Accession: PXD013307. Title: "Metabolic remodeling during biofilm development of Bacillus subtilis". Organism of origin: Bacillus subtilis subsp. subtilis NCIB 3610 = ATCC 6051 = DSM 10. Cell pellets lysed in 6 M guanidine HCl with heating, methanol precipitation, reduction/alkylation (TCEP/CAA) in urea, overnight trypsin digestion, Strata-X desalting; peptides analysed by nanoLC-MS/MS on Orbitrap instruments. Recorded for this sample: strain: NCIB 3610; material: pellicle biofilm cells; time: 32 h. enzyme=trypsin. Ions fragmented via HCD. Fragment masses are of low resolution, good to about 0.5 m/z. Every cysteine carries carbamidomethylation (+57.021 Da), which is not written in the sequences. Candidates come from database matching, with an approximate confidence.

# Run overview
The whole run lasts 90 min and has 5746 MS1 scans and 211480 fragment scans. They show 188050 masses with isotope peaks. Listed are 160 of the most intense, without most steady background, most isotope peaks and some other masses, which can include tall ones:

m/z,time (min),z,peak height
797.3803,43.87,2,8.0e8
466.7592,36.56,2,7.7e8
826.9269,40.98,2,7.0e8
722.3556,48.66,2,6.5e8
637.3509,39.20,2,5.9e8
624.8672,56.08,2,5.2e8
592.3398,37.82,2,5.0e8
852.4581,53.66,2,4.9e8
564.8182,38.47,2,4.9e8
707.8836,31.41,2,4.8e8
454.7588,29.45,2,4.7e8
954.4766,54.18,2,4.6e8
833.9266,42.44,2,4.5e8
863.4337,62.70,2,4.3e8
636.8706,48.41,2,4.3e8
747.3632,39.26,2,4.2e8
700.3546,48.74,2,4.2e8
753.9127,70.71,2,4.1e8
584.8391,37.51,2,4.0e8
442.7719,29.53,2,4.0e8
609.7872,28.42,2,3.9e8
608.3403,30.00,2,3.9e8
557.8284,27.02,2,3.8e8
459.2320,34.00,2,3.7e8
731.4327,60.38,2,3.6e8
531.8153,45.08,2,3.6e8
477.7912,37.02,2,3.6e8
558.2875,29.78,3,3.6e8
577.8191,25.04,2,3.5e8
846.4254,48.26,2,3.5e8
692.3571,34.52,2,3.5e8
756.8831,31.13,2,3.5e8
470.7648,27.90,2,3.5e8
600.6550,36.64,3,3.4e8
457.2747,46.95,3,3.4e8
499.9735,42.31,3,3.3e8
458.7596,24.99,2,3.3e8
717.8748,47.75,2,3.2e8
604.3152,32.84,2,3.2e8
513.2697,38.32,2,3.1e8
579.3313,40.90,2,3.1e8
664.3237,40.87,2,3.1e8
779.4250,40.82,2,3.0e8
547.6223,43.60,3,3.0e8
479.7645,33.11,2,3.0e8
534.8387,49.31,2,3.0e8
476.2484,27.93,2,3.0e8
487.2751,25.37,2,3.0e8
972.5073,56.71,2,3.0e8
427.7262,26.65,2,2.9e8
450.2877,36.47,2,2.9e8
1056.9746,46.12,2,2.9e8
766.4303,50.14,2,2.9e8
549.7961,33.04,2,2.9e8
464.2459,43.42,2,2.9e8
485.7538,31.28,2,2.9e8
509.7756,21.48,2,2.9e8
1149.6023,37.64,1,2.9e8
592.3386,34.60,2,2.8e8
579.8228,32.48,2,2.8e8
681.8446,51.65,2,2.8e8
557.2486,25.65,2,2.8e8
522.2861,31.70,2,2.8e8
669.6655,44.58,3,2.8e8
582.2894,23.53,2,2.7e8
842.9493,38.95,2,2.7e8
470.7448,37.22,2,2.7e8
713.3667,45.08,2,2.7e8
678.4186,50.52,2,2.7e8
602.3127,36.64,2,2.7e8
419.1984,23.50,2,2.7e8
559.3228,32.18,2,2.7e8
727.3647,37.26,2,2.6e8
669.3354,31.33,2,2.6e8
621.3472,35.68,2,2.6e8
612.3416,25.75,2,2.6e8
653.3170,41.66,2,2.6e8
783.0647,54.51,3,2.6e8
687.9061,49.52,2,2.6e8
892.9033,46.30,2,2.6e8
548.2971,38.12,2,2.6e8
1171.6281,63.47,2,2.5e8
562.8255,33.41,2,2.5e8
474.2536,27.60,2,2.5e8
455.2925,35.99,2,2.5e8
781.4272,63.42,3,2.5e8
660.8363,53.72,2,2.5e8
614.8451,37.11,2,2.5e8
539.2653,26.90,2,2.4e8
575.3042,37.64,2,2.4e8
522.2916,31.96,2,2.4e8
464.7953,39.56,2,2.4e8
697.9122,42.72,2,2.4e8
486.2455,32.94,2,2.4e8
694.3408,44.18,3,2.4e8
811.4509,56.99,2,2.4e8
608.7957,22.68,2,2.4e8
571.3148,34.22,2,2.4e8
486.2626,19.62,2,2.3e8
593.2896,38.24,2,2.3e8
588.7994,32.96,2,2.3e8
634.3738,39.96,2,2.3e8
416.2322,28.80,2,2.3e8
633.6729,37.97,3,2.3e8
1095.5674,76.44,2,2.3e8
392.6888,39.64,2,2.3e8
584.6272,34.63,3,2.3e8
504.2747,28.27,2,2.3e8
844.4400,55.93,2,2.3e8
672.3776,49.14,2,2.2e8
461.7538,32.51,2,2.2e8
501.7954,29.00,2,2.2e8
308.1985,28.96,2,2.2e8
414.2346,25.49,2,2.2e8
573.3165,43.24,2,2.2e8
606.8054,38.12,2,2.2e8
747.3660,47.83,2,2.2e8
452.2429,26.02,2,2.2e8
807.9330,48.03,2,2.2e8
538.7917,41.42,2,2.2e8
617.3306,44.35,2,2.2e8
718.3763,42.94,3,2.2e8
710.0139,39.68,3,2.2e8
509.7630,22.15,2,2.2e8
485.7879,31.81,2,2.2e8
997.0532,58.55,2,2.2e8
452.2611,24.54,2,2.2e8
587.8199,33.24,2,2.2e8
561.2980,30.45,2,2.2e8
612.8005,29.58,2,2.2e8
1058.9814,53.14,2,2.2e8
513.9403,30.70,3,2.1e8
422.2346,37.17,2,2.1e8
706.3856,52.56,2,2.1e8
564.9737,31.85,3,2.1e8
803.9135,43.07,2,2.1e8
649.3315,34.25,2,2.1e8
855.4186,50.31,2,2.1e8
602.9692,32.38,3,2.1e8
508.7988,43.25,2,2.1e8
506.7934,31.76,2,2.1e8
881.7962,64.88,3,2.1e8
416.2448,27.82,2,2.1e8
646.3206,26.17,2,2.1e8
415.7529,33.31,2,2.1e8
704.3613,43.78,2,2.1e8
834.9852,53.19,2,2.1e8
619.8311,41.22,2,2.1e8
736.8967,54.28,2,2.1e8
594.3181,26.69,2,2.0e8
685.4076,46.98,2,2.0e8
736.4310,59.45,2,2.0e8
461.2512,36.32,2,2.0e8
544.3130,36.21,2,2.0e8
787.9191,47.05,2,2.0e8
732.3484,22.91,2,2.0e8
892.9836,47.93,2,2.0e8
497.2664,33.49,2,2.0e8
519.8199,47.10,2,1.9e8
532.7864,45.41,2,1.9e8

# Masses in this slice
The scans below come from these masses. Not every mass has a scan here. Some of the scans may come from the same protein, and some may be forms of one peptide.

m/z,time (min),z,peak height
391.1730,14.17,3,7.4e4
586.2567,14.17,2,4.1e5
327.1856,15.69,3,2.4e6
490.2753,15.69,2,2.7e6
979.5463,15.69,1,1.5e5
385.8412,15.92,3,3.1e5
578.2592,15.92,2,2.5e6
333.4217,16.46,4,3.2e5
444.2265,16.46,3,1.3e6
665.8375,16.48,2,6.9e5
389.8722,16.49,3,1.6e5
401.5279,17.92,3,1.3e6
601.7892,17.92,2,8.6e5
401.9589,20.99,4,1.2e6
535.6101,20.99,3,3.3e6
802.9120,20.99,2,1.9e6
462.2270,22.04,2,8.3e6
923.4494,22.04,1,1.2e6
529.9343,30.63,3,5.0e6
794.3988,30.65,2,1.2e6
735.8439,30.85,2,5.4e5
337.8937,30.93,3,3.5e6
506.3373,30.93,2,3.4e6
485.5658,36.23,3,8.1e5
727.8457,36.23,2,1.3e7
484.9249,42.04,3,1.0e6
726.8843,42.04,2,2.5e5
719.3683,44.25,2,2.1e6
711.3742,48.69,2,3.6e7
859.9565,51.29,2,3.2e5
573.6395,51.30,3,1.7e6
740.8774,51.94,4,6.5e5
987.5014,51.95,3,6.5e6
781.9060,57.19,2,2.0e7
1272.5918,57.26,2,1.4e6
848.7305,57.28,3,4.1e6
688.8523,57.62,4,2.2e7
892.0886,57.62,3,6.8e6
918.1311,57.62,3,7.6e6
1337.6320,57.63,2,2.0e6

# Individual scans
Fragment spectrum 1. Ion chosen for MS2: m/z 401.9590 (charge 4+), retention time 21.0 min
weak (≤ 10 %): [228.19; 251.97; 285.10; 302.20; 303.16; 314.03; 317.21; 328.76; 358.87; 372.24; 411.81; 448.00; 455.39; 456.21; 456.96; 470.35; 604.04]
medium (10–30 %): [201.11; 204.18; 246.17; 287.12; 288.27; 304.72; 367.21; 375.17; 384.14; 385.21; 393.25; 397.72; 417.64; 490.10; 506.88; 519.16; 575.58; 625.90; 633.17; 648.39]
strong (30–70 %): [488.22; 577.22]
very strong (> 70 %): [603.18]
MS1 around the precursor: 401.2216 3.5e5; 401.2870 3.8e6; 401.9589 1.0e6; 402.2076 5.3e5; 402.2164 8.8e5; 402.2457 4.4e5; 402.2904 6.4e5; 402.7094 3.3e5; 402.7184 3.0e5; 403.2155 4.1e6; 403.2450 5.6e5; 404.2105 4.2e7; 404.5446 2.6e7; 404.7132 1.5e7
First choice: QIITHLNHASDEAR, 99%
Protein: Uncharacterized methyltransferase YcgJ (ycgJ, O31474)
Labelled peaks:
577.22 y5
393.25 y7++
246.17 y2
648.39 y6
375.17 y3
397.72 precursor-H2O++++
490.10 y4
625.90 y11++
506.88 y9++
456.21 b4
228.19 y2-H2O
470.35 b8-H2O++

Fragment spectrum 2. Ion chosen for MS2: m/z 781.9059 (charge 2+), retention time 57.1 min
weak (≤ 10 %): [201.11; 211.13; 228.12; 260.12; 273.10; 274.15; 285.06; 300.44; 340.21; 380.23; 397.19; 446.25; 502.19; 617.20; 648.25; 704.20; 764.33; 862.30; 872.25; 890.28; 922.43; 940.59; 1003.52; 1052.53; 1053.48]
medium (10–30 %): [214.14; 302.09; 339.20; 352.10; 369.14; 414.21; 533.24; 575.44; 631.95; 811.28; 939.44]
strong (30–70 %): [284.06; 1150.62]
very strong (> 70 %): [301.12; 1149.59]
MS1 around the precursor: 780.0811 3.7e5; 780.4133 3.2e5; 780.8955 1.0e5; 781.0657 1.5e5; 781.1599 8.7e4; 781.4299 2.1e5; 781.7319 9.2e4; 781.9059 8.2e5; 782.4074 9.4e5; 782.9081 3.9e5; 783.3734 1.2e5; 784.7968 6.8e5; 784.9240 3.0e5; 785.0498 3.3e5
First choice: WNLPIQYDSWIK, 99%
Protein: Uncharacterized methyltransferase YcgJ (ycgJ, O31474)
Labelled peaks:
301.12 b2
1149.59 y9
284.06 b2-NH3
1150.62 y9 M+1
575.44 y9++
939.44 y7
414.21 b3
631.95 y10++
811.28 y6
533.24 y4
1052.53 y8
397.19 b3-NH3
648.25 y5
922.43 y7-NH3
446.25 y3
260.12 y2
940.59 y7 M+1
1053.48 y8 M+1
273.10 a2

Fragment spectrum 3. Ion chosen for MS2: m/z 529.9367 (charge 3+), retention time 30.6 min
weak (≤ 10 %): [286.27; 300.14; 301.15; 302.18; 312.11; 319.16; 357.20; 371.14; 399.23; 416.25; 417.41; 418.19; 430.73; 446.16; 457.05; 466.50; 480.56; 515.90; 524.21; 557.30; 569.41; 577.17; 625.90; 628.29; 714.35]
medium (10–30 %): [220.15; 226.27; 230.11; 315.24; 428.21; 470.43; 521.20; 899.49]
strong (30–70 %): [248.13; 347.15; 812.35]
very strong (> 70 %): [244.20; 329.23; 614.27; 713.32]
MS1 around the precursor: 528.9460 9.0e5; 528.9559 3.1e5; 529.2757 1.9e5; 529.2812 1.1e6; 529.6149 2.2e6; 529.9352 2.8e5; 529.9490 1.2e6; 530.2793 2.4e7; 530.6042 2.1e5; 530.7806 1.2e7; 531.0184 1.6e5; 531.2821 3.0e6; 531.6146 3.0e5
First choice: [Gln->pyro-Glu]-QIITHLNHASDEAR, 90%
Protein: Uncharacterized methyltransferase YcgJ (ycgJ, O31474)
Labelled peaks:
220.15 b4++
899.49 y8
577.17 y5
357.20 y3-H2O
625.90 y11++
524.21 precursor-H2O+++

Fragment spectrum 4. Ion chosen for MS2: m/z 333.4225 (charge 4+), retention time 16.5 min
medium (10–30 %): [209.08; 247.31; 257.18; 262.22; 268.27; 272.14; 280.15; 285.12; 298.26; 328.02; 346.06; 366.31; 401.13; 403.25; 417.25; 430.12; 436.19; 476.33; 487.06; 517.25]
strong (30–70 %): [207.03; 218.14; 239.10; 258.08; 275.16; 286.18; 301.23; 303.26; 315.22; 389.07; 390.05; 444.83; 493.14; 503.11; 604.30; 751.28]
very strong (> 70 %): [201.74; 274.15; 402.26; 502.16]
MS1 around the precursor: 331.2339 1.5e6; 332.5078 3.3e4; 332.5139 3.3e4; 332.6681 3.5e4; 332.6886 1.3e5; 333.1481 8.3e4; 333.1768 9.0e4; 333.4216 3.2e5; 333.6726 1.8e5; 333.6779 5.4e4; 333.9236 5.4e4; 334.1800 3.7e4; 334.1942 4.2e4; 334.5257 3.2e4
First choice: YAAHHFSDVRK, 99%
Protein: Uncharacterized methyltransferase YcgJ (ycgJ, O31474)
Labelled peaks:
402.26 y3
303.26 y2
444.83 y7++
604.30 y5
751.28 y6
207.03 a2
285.12 y2-H2O
517.25 y4
272.14 b7+++
403.25 y3 M+1
366.31 y9+++

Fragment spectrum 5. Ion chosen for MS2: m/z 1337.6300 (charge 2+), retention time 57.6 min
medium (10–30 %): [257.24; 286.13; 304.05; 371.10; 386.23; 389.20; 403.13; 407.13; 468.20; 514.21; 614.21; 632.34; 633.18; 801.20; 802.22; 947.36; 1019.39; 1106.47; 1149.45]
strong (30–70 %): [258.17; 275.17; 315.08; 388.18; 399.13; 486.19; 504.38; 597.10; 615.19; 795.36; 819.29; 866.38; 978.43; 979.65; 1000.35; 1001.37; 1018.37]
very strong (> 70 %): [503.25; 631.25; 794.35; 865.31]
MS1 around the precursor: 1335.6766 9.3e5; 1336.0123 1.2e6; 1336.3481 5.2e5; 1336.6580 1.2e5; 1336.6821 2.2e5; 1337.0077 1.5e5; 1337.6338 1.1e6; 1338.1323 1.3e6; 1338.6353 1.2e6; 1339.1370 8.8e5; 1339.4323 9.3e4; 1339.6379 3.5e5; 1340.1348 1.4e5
First choice: ESSLSEWQAMFSANQLAYQDIQK, 99%
Protein: Uncharacterized methyltransferase YcgJ (ycgJ, O31474)
Labelled peaks:
794.35 y6
865.31 y7
503.25 y4
631.25 y5
795.36 y6 M+1
399.13 b4-H2O
866.38 y7 M+1
275.17 y2
1000.35 b9-H2O
615.19 b6-H2O
486.19 b5-H2O
1001.37 b9-H2O M+1
978.43 y8
1018.37 b9
819.29 b7
388.18 y3
801.20 b7-H2O
632.34 y5 M+1
633.18 b6
1019.39 b9 M+1
286.13 b3-H2O
947.36 b8
614.21 y5-NH3
371.10 y3-NH3
304.05 b3
1149.45 b10
1106.47 y9

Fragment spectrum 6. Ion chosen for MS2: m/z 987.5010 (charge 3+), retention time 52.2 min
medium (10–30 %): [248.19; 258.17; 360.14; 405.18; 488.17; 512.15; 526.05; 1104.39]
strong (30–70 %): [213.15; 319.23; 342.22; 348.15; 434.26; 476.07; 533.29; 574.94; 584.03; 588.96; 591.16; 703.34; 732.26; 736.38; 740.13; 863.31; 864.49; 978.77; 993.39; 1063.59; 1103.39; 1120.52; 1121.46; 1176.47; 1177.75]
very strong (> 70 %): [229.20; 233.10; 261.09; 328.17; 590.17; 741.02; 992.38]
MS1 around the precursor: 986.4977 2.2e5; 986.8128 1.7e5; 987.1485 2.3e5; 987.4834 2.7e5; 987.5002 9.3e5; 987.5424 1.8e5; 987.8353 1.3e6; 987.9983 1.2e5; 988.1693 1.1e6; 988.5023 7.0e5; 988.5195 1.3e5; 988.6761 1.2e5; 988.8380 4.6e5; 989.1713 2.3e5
First choice: VLDIGAGAGHTALAFSPYVQECIGVDATK, 99%
Protein: Uncharacterized methyltransferase YcgJ (ycgJ, O31474)
Labelled peaks:
590.17 y6
328.17 b3
992.38 y9 or b11
1120.52 y10
434.26 y4
863.31 y8
1121.46 y10 M+1
213.15 b2
1176.47 b13
588.96 b13++
319.23 y3
703.34 y7
736.38 y20+++ or b9-H2O
864.49 y8 M+1
533.29 y5
591.16 y6 M+1
1063.59 b12
258.17 y5-H2O++
248.19 y2

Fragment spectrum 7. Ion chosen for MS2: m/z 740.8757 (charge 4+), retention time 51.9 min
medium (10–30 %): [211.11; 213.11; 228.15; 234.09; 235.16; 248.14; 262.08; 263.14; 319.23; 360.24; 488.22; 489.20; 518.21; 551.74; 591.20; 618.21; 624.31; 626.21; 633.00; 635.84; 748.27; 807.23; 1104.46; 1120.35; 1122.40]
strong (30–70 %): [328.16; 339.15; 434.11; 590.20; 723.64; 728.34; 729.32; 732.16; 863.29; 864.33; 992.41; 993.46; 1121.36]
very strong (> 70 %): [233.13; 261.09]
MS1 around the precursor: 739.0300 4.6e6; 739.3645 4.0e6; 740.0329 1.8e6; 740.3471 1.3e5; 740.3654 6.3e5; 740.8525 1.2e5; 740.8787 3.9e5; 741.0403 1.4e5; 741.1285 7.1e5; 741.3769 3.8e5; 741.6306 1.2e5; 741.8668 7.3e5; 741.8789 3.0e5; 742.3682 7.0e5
Same neutral mass as scan 6, at another charge and at about the same time. Recurring here: that scan's b2, b3, y2, y3, y4, y6, y8 and y10.
First choice: VLDIGAGAGHTALAFSPYVQECIGVDATK, 90%
Protein: Uncharacterized methyltransferase YcgJ (ycgJ, O31474)
Labelled peaks:
590.20 y6
328.16 b3
863.29 y8
434.11 y4
992.41 y9 or b11
591.20 y6 M+1
624.31 b14++
213.11 b2
626.21 b7
248.14 y2
1104.46 y20++
1120.35 y10
319.23 y3

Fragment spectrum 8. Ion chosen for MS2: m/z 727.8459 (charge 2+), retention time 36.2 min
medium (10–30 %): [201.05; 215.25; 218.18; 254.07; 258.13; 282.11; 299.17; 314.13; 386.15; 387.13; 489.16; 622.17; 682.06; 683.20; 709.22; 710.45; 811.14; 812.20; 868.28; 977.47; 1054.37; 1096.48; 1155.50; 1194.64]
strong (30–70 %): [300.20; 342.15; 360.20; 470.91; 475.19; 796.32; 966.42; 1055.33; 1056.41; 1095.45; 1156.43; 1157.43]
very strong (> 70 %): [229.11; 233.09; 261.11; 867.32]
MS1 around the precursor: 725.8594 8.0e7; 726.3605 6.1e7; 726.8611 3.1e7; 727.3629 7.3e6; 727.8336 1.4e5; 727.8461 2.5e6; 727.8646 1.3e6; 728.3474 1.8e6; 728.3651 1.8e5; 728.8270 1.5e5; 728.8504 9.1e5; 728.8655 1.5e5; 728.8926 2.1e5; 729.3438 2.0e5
First choice: EMVEVASSFAQEK, 99%
Protein: Uncharacterized methyltransferase YcgJ (ycgJ, O31474)
Labelled peaks:
867.32 y8
261.11 b2
233.09 a2
796.32 y7
966.42 y9
342.15 b3-H2O
1095.45 y10
360.20 b3
475.19 y4
1194.64 y11
709.22 y6
489.16 b4
387.13 y3-NH3
386.15 y3-H2O
868.28 y8 M+1
622.17 y5
258.13 y2-H2O
1096.48 y10 M+1

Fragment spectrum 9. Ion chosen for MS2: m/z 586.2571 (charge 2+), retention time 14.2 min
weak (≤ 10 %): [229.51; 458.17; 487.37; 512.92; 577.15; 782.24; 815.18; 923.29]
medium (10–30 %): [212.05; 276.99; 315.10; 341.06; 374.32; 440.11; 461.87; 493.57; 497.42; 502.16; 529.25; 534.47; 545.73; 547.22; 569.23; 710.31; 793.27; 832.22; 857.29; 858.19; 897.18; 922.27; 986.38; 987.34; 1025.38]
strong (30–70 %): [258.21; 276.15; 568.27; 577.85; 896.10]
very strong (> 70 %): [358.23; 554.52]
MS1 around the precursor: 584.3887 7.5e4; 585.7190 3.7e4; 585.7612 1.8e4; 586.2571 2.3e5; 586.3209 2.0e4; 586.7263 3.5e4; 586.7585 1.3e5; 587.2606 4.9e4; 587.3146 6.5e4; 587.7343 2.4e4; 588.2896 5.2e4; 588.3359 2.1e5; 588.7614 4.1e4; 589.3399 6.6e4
First choice: NAEM[Oxidation]YRDEK, 99%
Protein: Uncharacterized methyltransferase YcgJ (ycgJ, O31474)
Labelled peaks:
276.15 y2
986.38 y7
529.25 y4-H2O or y8++
493.57 y7++
547.22 y4
857.29 y6
710.31 y5
315.10 b3
858.19 y6 M+1
987.34 y7 M+1
1025.38 b8
577.15 precursor-H2O++

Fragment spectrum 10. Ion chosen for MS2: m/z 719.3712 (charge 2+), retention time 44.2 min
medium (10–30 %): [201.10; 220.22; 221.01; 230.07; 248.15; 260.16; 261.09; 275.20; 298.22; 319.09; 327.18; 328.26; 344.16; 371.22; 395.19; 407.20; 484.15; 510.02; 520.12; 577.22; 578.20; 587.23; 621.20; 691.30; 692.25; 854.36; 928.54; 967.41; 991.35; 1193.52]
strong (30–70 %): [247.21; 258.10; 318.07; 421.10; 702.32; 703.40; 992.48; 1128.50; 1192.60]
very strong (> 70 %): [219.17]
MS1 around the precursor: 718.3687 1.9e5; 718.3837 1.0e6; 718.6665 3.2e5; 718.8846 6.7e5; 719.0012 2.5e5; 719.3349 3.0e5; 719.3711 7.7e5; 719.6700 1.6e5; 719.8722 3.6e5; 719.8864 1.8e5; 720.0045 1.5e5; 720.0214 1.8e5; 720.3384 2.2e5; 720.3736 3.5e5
First choice: VFAEGEDLGLM[Oxidation]IK, 99%
Protein: Uncharacterized methyltransferase YcgJ (ycgJ, O31474)
Labelled peaks:
219.17 a2
247.21 b2
318.07 b3
520.12 y4
991.35 y9
260.16 y2
577.22 y5
407.20 y3

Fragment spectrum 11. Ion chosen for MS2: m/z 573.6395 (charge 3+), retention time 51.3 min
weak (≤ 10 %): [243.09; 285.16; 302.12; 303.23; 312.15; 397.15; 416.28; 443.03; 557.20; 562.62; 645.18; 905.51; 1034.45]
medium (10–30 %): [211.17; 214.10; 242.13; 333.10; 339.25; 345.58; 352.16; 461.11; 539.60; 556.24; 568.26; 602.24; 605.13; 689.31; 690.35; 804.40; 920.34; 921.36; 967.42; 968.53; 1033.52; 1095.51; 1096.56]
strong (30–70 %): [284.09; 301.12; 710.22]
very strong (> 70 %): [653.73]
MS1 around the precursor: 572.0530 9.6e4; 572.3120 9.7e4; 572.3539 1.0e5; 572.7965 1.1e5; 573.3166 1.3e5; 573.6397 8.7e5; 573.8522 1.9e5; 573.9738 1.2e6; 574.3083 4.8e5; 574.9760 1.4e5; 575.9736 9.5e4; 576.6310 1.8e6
Compared with scan 2, this peptide measures about 156.10 Da heavier. Shared peaks include that scan's b2. Shifted by that mass: scan 2's y2 to 416.28 (y3 here), y3 to 602.24 (y4 here), y4 to 689.31 (y5 here), y5 to 804.40 (y6 here), y6 to 967.42 (y7 here).
First choice: WNLPIQYDSWIKR, 99%
Protein: Uncharacterized methyltransferase YcgJ (ycgJ, O31474)
Labelled peaks:
653.73 y10++
284.09 b2-NH3
301.12 b2
710.22 y11++
967.42 y7
1095.51 y8
804.40 y6
689.31 y5
968.53 y7 M+1
605.13 y9++
602.24 y4
690.35 y5 M+1
416.28 y3
397.15 b3-NH3

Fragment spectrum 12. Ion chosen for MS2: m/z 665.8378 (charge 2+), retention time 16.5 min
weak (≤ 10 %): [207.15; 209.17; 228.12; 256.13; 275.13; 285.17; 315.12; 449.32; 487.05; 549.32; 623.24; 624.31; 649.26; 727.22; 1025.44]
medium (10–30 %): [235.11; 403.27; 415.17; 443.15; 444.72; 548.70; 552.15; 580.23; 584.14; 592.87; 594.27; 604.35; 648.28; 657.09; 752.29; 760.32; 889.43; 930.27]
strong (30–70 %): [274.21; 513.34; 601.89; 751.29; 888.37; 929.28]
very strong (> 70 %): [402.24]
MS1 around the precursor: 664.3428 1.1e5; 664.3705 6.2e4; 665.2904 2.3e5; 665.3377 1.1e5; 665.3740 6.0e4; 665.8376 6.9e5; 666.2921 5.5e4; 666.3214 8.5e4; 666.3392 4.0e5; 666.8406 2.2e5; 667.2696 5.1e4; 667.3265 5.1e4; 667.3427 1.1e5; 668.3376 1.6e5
The same neutral mass as scan 4, at another charge and at about the same time. The peaks in common include that scan's y3, y5, y6 and y7++.
First choice: YAAHHFSDVRK, 99%
Protein: Uncharacterized methyltransferase YcgJ (ycgJ, O31474)
Labelled peaks:
402.24 y3
888.37 y7
513.34 y8++
929.28 b8
751.29 y6
415.17 a4
443.15 b4
657.09 precursor-H2O++
930.27 b8 M+1
444.72 y7++
889.43 y7 M+1
580.23 b5
604.35 y5
548.70 y9++
235.11 b2
403.27 y3 M+1
592.87 b10++
752.29 y6 M+1
207.15 a2
1025.44 y8
727.22 b6
285.17 y2-H2O

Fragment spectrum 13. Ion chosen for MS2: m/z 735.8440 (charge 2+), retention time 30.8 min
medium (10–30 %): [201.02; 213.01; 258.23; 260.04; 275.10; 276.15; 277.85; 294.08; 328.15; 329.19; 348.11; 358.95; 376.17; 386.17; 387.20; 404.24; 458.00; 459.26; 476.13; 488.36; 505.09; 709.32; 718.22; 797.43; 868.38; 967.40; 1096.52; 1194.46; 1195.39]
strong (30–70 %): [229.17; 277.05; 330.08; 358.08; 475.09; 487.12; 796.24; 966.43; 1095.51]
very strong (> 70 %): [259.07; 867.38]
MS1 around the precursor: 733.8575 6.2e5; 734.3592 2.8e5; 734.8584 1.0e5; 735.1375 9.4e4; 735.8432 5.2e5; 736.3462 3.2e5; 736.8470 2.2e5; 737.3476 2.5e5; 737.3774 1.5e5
Compared with scan 8, this peptide measures about 16.00 Da heavier. Shared peaks include that scan's y4, y6, y7, y8, y9, y10 and y11. Moved by the same mass: that scan's b2 to 277.05, b3 to 376.17, b4 to 505.09.
First choice: EM[Oxidation]VEVASSFAQEK, 99%
Protein: Uncharacterized methyltransferase YcgJ (ycgJ, O31474)
Labelled peaks:
259.07 b2-H2O
867.38 y8
358.08 b3-H2O
277.05 b2
966.43 y9
796.24 y7
1095.51 y10
487.12 b4-H2O
475.09 y4
1194.46 y11
387.20 y3-NH3
404.24 y3
967.40 y9 M+1
868.38 y8 M+1
376.17 b3
386.17 y3-H2O
709.32 y6
505.09 b4
276.15 y2
1096.52 y10 M+1
476.13 y4 M+1
1195.39 y11 M+1
348.11 a3
358.95 b3-H2O M+1
797.43 y7 M+1

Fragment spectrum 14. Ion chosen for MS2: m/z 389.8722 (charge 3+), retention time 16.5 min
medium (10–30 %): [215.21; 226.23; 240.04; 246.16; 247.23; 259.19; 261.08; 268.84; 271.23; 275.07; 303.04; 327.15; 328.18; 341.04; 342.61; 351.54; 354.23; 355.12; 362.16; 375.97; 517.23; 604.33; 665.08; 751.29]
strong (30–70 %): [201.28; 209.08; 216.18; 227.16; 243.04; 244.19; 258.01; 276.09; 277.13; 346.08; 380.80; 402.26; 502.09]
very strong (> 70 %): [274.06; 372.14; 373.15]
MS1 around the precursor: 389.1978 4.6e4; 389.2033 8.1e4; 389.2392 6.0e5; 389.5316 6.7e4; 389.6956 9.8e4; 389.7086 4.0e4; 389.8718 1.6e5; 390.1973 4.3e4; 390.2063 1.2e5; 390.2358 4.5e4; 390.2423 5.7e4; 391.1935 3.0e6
Relative to scan 4, the neutral mass is about 163.07 Da lighter. Recurring here: scan 4's y3, y4, y5 and y6.
First choice: AAHHFSDVRK, 98%
Protein: Uncharacterized methyltransferase YcgJ (ycgJ, O31474)
Labelled peaks:
209.08 b4++
402.26 y3
303.04 y2 or y5++
751.29 y6
517.23 y4
604.33 y5

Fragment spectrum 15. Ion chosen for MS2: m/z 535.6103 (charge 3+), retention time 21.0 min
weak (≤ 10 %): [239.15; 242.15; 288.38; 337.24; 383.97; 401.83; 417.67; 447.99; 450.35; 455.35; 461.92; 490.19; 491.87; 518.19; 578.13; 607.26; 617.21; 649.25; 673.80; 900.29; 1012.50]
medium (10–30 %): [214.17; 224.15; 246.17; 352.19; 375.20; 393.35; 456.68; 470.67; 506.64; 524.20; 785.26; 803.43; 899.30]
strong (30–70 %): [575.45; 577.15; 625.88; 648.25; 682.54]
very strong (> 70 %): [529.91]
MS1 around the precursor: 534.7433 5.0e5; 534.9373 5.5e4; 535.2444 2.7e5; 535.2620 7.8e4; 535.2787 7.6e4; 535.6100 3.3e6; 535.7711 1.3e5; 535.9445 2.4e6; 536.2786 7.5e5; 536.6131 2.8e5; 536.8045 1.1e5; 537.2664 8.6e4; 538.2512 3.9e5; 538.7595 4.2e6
Same neutral mass as scan 1, at another charge and at about the same time. Recurring here: scan 1's y2, y3, y4, y5, y6, y7++, y9++ and y11++.
First choice: QIITHLNHASDEAR, 99%
Protein: Uncharacterized methyltransferase YcgJ (ycgJ, O31474)
Labelled peaks:
529.91 precursor-H2O+++
682.54 y12++
625.88 y11++
575.45 y10++
577.15 y5
648.25 y6
214.17 a2
246.17 y2
470.67 b8-H2O++ or b8-NH3++
506.64 y9++
375.20 y3
899.30 y8
393.35 y7++
224.15 b2-H2O
785.26 y7
803.43 b7-NH3
1012.50 y9
673.80 y12-NH3++ or y12-H2O++
578.13 y5 M+1
417.67 y11+++
450.35 y8++
401.83 b7-H2O++
649.25 y6 M+1
242.15 b2
337.24 b3-H2O
455.35 y12+++
490.19 y4
900.29 y8 M+1

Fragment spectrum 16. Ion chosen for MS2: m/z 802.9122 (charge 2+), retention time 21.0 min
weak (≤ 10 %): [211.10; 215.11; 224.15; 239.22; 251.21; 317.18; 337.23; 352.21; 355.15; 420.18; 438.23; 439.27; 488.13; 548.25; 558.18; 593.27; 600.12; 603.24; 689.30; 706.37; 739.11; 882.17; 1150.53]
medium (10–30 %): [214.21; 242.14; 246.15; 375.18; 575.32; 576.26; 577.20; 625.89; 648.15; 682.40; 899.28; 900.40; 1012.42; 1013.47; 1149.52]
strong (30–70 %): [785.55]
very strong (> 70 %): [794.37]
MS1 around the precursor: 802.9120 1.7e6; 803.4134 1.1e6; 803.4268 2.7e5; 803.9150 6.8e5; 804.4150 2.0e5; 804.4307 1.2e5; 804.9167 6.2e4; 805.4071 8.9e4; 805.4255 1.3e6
Same neutral mass as scan 15, at another charge and at about the same time. Recurring here: scan 15's y3, y5, y6, y7, y8, y9, y11++ and y12++.
First choice: QIITHLNHASDEAR, 99%
Protein: Uncharacterized methyltransferase YcgJ (ycgJ, O31474)
Labelled peaks:
794.37 precursor-H2O++
785.55 y7
899.28 y8
1012.42 y9
214.21 a2
575.32 b5-H2O
625.89 y11++
375.18 y3
246.15 y2
242.14 b2
1149.52 y10
682.40 y12++
648.15 y6
577.20 y5
900.40 y8 M+1
1013.47 y9 M+1
224.15 b2-H2O
1150.53 y10 M+1
337.23 b3-H2O
355.15 b3
739.11 y13++
593.27 b5
438.23 b4-H2O
689.30 b6-NH3
706.37 b6

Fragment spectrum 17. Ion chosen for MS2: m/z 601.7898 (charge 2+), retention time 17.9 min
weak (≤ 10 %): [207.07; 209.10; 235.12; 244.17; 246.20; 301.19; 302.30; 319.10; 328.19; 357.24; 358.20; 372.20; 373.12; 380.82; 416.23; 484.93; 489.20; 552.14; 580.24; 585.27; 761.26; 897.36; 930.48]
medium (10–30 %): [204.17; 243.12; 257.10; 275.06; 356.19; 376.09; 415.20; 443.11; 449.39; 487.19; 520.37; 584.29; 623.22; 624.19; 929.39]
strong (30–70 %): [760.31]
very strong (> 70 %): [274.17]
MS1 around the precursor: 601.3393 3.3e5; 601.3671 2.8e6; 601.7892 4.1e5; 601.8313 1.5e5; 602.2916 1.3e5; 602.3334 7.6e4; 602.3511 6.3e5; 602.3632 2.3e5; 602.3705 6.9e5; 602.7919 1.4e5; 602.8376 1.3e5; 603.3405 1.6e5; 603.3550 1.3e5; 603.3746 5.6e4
Compared with scan 4, the neutral mass is about 128.10 Da lighter. Moved by the same mass, divided by the ion's charge: that scan's y3 to 274.17 (y2 here), y6 to 623.22 (y5 here), y7++ to 380.82 (y6++ here).
First choice: YAAHHFSDVR, 99%
Protein: Uncharacterized methyltransferase YcgJ (ycgJ, O31474)
Labelled peaks:
274.17 y2
760.31 y6
929.39 b8
623.22 y5
449.39 y7++
415.20 a4
520.37 y9++
443.11 b4
257.10 y2-NH3
761.26 y6 M+1
235.12 b2
380.82 y6++
484.93 y8++
930.48 b8 M+1
552.14 a5
372.20 y3-NH3
580.24 b5
207.07 a2
897.36 y7

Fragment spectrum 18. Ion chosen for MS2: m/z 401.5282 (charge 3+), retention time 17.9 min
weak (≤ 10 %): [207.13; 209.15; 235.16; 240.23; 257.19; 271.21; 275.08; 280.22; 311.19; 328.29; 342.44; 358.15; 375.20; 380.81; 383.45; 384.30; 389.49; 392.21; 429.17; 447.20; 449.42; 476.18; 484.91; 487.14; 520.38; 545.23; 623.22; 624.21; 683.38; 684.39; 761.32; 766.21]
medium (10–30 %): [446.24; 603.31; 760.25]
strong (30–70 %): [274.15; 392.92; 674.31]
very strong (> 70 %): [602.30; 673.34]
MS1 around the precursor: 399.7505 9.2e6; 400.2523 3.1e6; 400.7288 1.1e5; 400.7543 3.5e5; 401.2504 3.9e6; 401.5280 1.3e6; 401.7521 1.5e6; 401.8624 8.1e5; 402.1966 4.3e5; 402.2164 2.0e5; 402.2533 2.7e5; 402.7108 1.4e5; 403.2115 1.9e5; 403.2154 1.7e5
The same neutral mass as scan 17, at another charge and at about the same time. Recurring here: that scan's b2, y2, y5, y6, y6++ and y9++.
First choice: YAAHHFSDVR, 90%
Protein: Uncharacterized methyltransferase YcgJ (ycgJ, O31474)
Labelled peaks:
274.15 y2
760.25 y6
207.13 a2
623.22 y5
520.38 y9++
380.81 y6++
476.18 y4
624.21 y5 M+1
761.32 y6 M+1
235.16 b2

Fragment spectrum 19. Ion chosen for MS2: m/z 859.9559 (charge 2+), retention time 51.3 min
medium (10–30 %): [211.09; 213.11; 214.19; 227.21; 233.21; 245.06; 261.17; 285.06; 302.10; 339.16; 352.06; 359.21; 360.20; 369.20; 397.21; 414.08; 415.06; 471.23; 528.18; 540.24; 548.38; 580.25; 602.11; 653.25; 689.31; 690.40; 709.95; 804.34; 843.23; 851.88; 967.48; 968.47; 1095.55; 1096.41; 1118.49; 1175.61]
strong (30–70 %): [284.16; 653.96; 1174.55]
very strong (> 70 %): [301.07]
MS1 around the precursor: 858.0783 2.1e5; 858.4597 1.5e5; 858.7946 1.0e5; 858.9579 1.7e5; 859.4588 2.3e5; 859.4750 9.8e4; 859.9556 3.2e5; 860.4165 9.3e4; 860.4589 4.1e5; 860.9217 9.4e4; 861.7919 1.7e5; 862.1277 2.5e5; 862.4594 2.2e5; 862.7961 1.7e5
Same neutral mass as scan 11, at another charge and at about the same time. Shared peaks include that scan's b2, y4, y5, y6, y7, y8, y10++ and y11++.
First choice: WNLPIQYDSWIKR, 99%
Protein: Uncharacterized methyltransferase YcgJ (ycgJ, O31474)
Labelled peaks:
301.07 b2
284.16 b2-NH3
689.31 y5
653.25 y10++
967.48 y7
414.08 b3
709.95 y11++
1095.55 y8
602.11 y4
397.21 b3-NH3
804.34 y6
548.38 y8++

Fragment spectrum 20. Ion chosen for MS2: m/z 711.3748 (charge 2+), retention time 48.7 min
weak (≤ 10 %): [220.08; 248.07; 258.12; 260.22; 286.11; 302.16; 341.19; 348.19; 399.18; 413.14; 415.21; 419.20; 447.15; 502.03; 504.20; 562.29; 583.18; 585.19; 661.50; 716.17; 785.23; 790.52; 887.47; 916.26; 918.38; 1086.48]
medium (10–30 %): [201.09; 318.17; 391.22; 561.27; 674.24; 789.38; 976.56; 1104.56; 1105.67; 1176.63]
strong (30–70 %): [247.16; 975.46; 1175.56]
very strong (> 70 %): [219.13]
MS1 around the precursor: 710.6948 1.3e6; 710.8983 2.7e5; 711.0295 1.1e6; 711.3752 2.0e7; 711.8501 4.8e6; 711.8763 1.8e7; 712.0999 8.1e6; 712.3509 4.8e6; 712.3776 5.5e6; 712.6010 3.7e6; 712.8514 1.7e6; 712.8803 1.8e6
Compared with scan 10, this peptide measures about 15.99 Da lighter. Recurring here: that scan's b2, b3 and y2. Shifted by that mass: that scan's y3 to 391.22, y5 to 561.27, y9 to 975.46.
First choice: VFAEGEDLGLMIK, 99%
Protein: Uncharacterized methyltransferase YcgJ (ycgJ, O31474)
Labelled peaks:
219.13 a2
247.16 b2
1175.56 y11
975.46 y9
1176.63 y11 M+1
1104.56 y10
318.17 b3
561.27 y5
674.24 y6
391.22 y3
789.38 y7
976.56 y9 M+1
1105.67 y10 M+1
260.22 y2
1086.48 y10-H2O
790.52 y7 M+1
419.20 a4
562.29 y5 M+1
447.15 b4

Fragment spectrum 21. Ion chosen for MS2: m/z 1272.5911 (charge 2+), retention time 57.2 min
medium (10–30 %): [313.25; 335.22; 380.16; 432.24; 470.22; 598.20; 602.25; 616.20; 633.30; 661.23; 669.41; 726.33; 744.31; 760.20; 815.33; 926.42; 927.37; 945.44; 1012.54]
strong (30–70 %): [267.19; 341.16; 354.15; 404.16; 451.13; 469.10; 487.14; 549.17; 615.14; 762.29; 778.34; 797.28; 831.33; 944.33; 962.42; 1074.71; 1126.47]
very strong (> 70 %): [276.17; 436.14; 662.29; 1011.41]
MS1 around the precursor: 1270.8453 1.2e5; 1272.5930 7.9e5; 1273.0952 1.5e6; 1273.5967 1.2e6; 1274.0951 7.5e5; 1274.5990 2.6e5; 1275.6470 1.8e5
First choice: FQQGTAESLPFPDDSFDIITCR, 99%
Protein: Uncharacterized methyltransferase YcgJ (ycgJ, O31474)
Labelled peaks:
436.14 y3
662.29 y5
1011.41 y8
276.17 b2
549.17 y4
1126.47 y9
944.33 b9-H2O
962.42 b9
831.33 b8-H2O
404.16 b3
762.29 b7
744.31 b7-H2O
335.22 y2
1012.54 y8 M+1
633.30 b6

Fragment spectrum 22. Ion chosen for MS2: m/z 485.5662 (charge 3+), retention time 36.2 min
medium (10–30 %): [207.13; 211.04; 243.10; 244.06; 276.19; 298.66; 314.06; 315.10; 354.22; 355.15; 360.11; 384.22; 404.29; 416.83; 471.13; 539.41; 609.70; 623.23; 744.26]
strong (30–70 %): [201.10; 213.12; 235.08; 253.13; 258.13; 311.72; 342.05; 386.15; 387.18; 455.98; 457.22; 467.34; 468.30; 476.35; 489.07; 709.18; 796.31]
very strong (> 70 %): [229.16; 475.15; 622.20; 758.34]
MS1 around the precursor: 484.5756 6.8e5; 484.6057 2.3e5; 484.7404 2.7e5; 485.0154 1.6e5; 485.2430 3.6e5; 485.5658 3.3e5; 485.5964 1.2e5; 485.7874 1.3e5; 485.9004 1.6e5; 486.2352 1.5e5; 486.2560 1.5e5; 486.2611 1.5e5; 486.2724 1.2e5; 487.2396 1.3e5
The same neutral mass as scan 8, at another charge and at about the same time. The peaks in common include that scan's b3, b4, y4, y5, y6 and y7.
First choice: EMVEVASSFAQEK, 99%
Protein: Uncharacterized methyltransferase YcgJ (ycgJ, O31474)
Labelled peaks:
475.15 y4
622.20 y5
796.31 y7
709.18 y6
342.05 b3-H2O
476.35 y4 M+1
311.72 y5++
489.07 b4
276.19 y2
355.15 y6++
471.13 b4-H2O
623.23 y5 M+1
539.41 y10-H2O++
360.11 b3

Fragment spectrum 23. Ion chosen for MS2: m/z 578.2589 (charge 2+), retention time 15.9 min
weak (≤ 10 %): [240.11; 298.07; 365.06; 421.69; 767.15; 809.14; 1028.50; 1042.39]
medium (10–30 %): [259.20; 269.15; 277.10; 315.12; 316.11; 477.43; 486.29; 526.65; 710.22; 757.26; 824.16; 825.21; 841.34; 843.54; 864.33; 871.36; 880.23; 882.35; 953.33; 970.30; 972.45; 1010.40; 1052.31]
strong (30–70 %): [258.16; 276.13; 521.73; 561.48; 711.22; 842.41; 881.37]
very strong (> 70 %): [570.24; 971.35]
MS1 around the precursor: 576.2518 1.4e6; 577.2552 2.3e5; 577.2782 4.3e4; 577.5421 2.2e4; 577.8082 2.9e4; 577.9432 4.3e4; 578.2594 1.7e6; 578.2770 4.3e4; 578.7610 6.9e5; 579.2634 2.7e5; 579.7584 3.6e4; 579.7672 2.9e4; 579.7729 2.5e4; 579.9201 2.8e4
Against scan 9, this peptide measures about 16.00 Da lighter. Shared peaks include scan 9's b3, y2 and y5. Moved by the same mass: scan 9's y6 to 841.34, y7 to 970.30.
First choice: NAEMYRDEK, 99%
Protein: Uncharacterized methyltransferase YcgJ (ycgJ, O31474)
Labelled peaks:
570.24 precursor-NH3++
276.13 y2
521.73 y8++
315.12 b3
841.34 y6
710.22 y5
880.23 b7
953.33 y7-NH3
970.30 y7
298.07 b3-NH3

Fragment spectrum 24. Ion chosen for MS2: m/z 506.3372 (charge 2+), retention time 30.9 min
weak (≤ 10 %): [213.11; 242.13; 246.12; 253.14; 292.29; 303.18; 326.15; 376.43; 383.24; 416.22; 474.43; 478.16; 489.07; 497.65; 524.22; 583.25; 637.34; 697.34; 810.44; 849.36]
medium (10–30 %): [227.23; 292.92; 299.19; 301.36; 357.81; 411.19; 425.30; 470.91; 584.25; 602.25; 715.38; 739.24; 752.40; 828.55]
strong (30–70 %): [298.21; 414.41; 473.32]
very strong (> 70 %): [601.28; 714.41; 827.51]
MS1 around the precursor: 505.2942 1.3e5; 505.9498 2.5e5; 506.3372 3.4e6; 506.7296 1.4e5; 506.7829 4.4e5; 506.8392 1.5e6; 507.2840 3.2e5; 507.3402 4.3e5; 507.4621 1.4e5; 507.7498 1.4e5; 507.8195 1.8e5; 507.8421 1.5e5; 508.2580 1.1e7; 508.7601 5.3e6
First choice: AILIQGIKR, 99%
Protein: Uncharacterized methyltransferase YcgJ (ycgJ, O31474)
Labelled peaks:
601.28 y5
827.51 y7
714.41 y6
414.41 y7++
298.21 b3
473.32 y4
602.25 y5 M+1
357.81 y6++
828.55 y7 M+1
715.38 y6 M+1
411.19 b4
584.25 y5-NH3
470.91 y8++
301.36 y5++
474.43 y4 M+1
303.18 y2
583.25 y5-H2O
810.44 y7-NH3
416.22 y3
697.34 y6-NH3
383.24 a4

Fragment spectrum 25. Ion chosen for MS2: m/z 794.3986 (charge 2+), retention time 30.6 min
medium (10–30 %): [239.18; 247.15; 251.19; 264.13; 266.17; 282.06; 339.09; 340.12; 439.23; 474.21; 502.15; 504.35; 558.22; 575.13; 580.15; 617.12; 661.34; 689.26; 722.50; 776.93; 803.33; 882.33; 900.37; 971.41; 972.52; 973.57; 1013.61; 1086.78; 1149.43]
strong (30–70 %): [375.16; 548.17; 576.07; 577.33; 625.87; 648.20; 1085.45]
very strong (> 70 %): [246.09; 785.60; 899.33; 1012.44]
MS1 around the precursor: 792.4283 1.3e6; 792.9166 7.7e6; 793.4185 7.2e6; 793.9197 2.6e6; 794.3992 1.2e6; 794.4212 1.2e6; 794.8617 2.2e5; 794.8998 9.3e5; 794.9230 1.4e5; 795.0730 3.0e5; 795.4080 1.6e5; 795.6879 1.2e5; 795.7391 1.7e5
The same neutral mass as scan 3, at another charge and at about the same time. Recurring here: that scan's y5, y8 and y11++.
First choice: [Gln->pyro-Glu]-QIITHLNHASDEAR, 99%
Protein: Uncharacterized methyltransferase YcgJ (ycgJ, O31474)
Labelled peaks:
785.60 precursor-H2O++
899.33 y8
246.09 y2
1012.44 y9
576.07 b5
375.16 y3
648.20 y6
577.33 y5
625.87 y11++
558.22 b5-H2O
575.13 y10++
1013.61 y9 M+1
803.33 b7
1149.43 y10
689.26 b6
882.33 y8-NH3
900.37 y8 M+1
439.23 b4
661.34 a6

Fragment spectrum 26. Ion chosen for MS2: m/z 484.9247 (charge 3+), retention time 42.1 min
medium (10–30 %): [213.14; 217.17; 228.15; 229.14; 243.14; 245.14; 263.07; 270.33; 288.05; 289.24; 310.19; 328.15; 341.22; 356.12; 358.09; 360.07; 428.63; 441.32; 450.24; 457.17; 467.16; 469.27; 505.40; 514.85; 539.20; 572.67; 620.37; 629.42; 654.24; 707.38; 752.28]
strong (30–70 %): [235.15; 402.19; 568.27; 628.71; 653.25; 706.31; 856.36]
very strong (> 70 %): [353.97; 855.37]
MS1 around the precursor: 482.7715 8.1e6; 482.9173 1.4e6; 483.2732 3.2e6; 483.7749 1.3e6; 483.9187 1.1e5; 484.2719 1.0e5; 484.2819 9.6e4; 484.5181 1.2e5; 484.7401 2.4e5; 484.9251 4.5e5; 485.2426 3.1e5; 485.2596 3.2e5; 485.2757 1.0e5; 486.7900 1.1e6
First choice: PVLDEFVNHLNR, 99%
Protein: Uncharacterized methyltransferase YcgJ (ycgJ, O31474)
Labelled peaks:
628.71 y10++
653.25 y5
402.19 y3
752.28 y6
572.67 y9++
514.85 y8++
539.20 y4
450.24 y7++
654.24 y5 M+1
310.19 b3

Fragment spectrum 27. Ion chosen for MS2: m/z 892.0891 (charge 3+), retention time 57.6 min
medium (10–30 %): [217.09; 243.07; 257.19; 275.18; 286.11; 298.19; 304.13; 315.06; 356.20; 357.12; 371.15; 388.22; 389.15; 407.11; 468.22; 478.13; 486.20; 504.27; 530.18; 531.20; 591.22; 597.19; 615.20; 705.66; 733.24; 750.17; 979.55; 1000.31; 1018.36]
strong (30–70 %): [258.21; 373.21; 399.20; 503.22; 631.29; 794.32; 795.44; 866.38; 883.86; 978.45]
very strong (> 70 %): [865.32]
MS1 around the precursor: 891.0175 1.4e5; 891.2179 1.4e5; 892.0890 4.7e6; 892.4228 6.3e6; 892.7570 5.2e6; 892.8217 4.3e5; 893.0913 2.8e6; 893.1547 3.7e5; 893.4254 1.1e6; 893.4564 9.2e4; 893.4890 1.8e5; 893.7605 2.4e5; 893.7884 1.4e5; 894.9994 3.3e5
Same neutral mass as scan 5, at another charge and at about the same time. Shared peaks include scan 5's b9, y2, y3, y4, y5, y6, y7 and y8.
First choice: ESSLSEWQAMFSANQLAYQDIQK, 99%
Protein: Uncharacterized methyltransferase YcgJ (ycgJ, O31474)
Labelled peaks:
865.32 y7
794.32 y6
866.38 y7 M+1
503.22 y4
978.45 y8
795.44 y6 M+1
631.29 y5
399.20 b4-H2O
979.55 y8 M+1
275.18 y2
217.09 b2
286.11 b3-H2O
486.20 b5-H2O or y4-NH3
388.22 y3
371.15 y3-NH3
304.13 b3
615.20 b6-H2O
1000.31 b9-H2O
257.19 y2-H2O
1018.36 b9

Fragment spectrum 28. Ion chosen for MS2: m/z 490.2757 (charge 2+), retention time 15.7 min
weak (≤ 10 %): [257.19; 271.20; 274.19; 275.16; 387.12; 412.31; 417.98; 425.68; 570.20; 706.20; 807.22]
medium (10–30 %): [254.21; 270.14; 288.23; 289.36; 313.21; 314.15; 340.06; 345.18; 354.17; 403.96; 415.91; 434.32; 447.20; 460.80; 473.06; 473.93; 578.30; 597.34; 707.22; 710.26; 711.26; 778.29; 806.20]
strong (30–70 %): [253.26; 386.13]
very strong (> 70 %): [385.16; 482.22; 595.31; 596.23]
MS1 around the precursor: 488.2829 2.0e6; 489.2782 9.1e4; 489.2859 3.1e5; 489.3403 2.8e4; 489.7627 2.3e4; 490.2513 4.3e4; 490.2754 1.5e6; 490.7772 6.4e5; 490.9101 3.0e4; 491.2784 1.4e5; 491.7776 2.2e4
First choice: LRDPSHVR, 95%
Protein: Uncharacterized methyltransferase YcgJ (ycgJ, O31474)
Labelled peaks:
482.22 b4
385.16 b3
595.31 y5
578.30 y5-NH3
270.14 b2
710.26 y6
706.20 b6
257.19 y2-NH3
274.19 y2

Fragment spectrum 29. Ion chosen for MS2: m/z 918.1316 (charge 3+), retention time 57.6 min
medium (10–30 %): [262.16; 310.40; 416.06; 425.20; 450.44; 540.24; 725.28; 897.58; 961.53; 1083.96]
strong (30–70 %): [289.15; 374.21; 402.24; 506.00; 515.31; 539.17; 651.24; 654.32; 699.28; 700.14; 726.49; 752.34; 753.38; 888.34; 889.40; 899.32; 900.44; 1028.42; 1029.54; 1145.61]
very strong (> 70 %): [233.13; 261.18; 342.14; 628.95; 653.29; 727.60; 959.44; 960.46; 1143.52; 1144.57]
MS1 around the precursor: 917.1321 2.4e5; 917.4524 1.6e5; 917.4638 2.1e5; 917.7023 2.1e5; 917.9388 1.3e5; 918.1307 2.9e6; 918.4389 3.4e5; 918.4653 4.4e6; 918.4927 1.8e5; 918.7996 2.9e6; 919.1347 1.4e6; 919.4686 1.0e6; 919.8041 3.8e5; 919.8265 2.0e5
Compared with scan 26, the neutral mass is about 1299.62 Da heavier. Shared peaks include that scan's y3, y4, y5, y6, y7++ and y10++.
First choice: FLLVDHYAPEDPVLDEFVNHLNR, 99%
Protein: Uncharacterized methyltransferase YcgJ (ycgJ, O31474)
Labelled peaks:
261.18 b2
1143.52 y9
959.44 b8
653.29 y5
628.95 y10++
233.13 a2
752.34 y6
651.24 b11++
899.32 y7
1028.42 y8
539.17 y4
289.15 y2
888.34 b7
402.24 y3
654.32 y5 M+1
374.21 b3
699.28 b12++
725.28 b6
450.44 y7++
897.58 y15++

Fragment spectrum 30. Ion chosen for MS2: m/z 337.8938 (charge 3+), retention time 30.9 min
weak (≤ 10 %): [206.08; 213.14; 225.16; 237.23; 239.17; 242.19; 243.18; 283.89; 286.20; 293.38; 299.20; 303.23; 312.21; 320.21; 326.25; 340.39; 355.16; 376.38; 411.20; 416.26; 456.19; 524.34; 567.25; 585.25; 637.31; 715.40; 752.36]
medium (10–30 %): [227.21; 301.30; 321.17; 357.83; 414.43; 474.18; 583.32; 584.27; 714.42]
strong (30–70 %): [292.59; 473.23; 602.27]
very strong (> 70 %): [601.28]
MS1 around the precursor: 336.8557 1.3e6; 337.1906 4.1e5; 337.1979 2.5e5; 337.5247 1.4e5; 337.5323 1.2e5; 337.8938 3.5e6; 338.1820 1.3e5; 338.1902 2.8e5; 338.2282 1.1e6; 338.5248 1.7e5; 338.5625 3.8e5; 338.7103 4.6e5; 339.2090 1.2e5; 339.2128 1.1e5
The same neutral mass as scan 24, in a different charge state and at about the same time. Shared peaks include that scan's y2, y3, y4, y5, y5++, y6, y6++ and y7++.
First choice: AILIQGIKR, 99%
Protein: Uncharacterized methyltransferase YcgJ (ycgJ, O31474)
Labelled peaks:
601.28 y5
473.23 y4
602.27 y5 M+1
357.83 y6++
584.27 y5-NH3
714.42 y6
414.43 y7++
474.18 y4 M+1
301.30 y5++
303.23 y2
411.20 b4
715.40 y6 M+1
585.25 y5-NH3 M+1
237.23 y4++
206.08 b4++
416.26 y3
456.19 y4-NH3
355.16 b7++

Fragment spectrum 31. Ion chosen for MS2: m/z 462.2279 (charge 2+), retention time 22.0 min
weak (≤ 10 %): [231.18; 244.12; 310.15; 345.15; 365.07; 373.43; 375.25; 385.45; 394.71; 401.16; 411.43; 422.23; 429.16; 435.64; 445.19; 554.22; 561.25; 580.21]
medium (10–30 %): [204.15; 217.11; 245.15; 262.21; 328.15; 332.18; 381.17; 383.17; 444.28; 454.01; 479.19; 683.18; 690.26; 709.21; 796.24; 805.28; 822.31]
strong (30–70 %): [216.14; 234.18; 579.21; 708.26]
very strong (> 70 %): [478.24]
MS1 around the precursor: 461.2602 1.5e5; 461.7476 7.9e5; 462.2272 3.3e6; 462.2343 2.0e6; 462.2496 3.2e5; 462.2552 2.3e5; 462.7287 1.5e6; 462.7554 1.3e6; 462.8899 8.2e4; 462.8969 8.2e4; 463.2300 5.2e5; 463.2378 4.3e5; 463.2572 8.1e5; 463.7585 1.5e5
First choice: TNETPFSK, 99%
Protein: Uncharacterized methyltransferase YcgJ (ycgJ, O31474)
Labelled peaks:
478.24 y4
216.14 b2
234.18 y2
708.26 y6
579.21 y5
479.19 y4 M+1
690.26 b6
822.31 y7
381.17 y3
328.15 b3-NH3
709.21 y6 M+1
345.15 b3
429.16 b4-NH3
580.21 y5 M+1
561.25 y5-H2O

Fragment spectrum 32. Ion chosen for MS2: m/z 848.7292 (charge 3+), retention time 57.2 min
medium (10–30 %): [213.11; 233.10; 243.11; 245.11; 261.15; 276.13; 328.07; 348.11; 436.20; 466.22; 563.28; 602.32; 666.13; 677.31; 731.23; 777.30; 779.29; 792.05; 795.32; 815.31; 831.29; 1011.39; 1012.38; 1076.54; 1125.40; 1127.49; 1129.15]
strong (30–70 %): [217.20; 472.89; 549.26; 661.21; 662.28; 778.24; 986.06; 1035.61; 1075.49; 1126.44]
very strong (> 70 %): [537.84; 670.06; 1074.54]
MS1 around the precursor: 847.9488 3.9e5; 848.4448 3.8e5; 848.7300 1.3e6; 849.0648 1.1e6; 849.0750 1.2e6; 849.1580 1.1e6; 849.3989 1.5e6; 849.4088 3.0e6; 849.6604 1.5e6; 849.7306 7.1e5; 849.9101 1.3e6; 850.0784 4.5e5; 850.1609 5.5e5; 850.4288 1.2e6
Same neutral mass as scan 21, in a different charge state and at about the same time. Recurring here: scan 21's b2, y3, y4, y5, y8 and y9.
First choice: FQQGTAESLPFPDDSFDIITCR, 90%
Protein: Uncharacterized methyltransferase YcgJ (ycgJ, O31474)
Labelled peaks:
670.06 y11++
662.28 y5
549.26 y4
1126.44 y9
777.30 y6
436.20 y3
831.29 b8-H2O
792.05 y13++
276.13 b2
1011.39 y8
1127.49 y9 M+1

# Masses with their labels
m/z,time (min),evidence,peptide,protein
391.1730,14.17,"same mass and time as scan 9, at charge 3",NAEM[Oxidation]YRDEK,ycgJ
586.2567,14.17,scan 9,NAEM[Oxidation]YRDEK,ycgJ
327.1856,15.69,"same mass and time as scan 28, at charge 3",LRDPSHVR,ycgJ
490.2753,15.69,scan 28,LRDPSHVR,ycgJ
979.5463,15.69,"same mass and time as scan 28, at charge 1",LRDPSHVR,ycgJ
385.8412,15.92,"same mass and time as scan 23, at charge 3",NAEMYRDEK,ycgJ
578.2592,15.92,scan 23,NAEMYRDEK,ycgJ
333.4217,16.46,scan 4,YAAHHFSDVRK,ycgJ
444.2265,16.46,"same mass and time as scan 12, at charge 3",YAAHHFSDVRK,ycgJ
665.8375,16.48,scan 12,YAAHHFSDVRK,ycgJ
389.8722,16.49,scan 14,AAHHFSDVRK,ycgJ
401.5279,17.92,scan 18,YAAHHFSDVR,ycgJ
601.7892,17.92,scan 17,YAAHHFSDVR,ycgJ
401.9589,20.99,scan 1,QIITHLNHASDEAR,ycgJ
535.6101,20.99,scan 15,QIITHLNHASDEAR,ycgJ
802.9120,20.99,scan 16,QIITHLNHASDEAR,ycgJ
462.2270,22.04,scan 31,TNETPFSK,ycgJ
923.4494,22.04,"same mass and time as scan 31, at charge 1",TNETPFSK,ycgJ
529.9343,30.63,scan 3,[Gln->pyro-Glu]-QIITHLNHASDEAR,ycgJ
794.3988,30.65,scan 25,[Gln->pyro-Glu]-QIITHLNHASDEAR,ycgJ
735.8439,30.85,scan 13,EM[Oxidation]VEVASSFAQEK,ycgJ
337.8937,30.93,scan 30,AILIQGIKR,ycgJ
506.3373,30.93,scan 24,AILIQGIKR,ycgJ
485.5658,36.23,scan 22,EMVEVASSFAQEK,ycgJ
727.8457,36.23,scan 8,EMVEVASSFAQEK,ycgJ
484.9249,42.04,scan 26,PVLDEFVNHLNR,ycgJ
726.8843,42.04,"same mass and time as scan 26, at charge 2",PVLDEFVNHLNR,ycgJ
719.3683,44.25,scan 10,VFAEGEDLGLM[Oxidation]IK,ycgJ
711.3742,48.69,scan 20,VFAEGEDLGLMIK,ycgJ
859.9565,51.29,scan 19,WNLPIQYDSWIKR,ycgJ
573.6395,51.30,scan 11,WNLPIQYDSWIKR,ycgJ
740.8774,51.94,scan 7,VLDIGAGAGHTALAFSPYVQECIGVDATK,ycgJ
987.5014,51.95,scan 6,VLDIGAGAGHTALAFSPYVQECIGVDATK,ycgJ
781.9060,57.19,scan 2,WNLPIQYDSWIK,ycgJ
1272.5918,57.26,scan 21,FQQGTAESLPFPDDSFDIITCR,ycgJ
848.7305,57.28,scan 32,FQQGTAESLPFPDDSFDIITCR,ycgJ
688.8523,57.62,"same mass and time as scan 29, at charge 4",FLLVDHYAPEDPVLDEFVNHLNR,ycgJ
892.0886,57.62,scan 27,ESSLSEWQAMFSANQLAYQDIQK,ycgJ
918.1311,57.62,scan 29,FLLVDHYAPEDPVLDEFVNHLNR,ycgJ
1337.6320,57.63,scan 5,ESSLSEWQAMFSANQLAYQDIQK,ycgJ

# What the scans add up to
- Scans 1, 2, 3, 4, 5, 6, 7, 8, 9, 10, 11, 12, 13, 14, 15, 16, 17, 18, 19, 20, 21, 22, 23, 24, 25, 26, 27, 28, 29, 30, 31 and 32: 17 peptides of Uncharacterized methyltransferase YcgJ (ycgJ, O31474). These scans cover residues 2-31, 41-82, 89-121, 136-202, 212-225 and 245-253 of its 253 residues.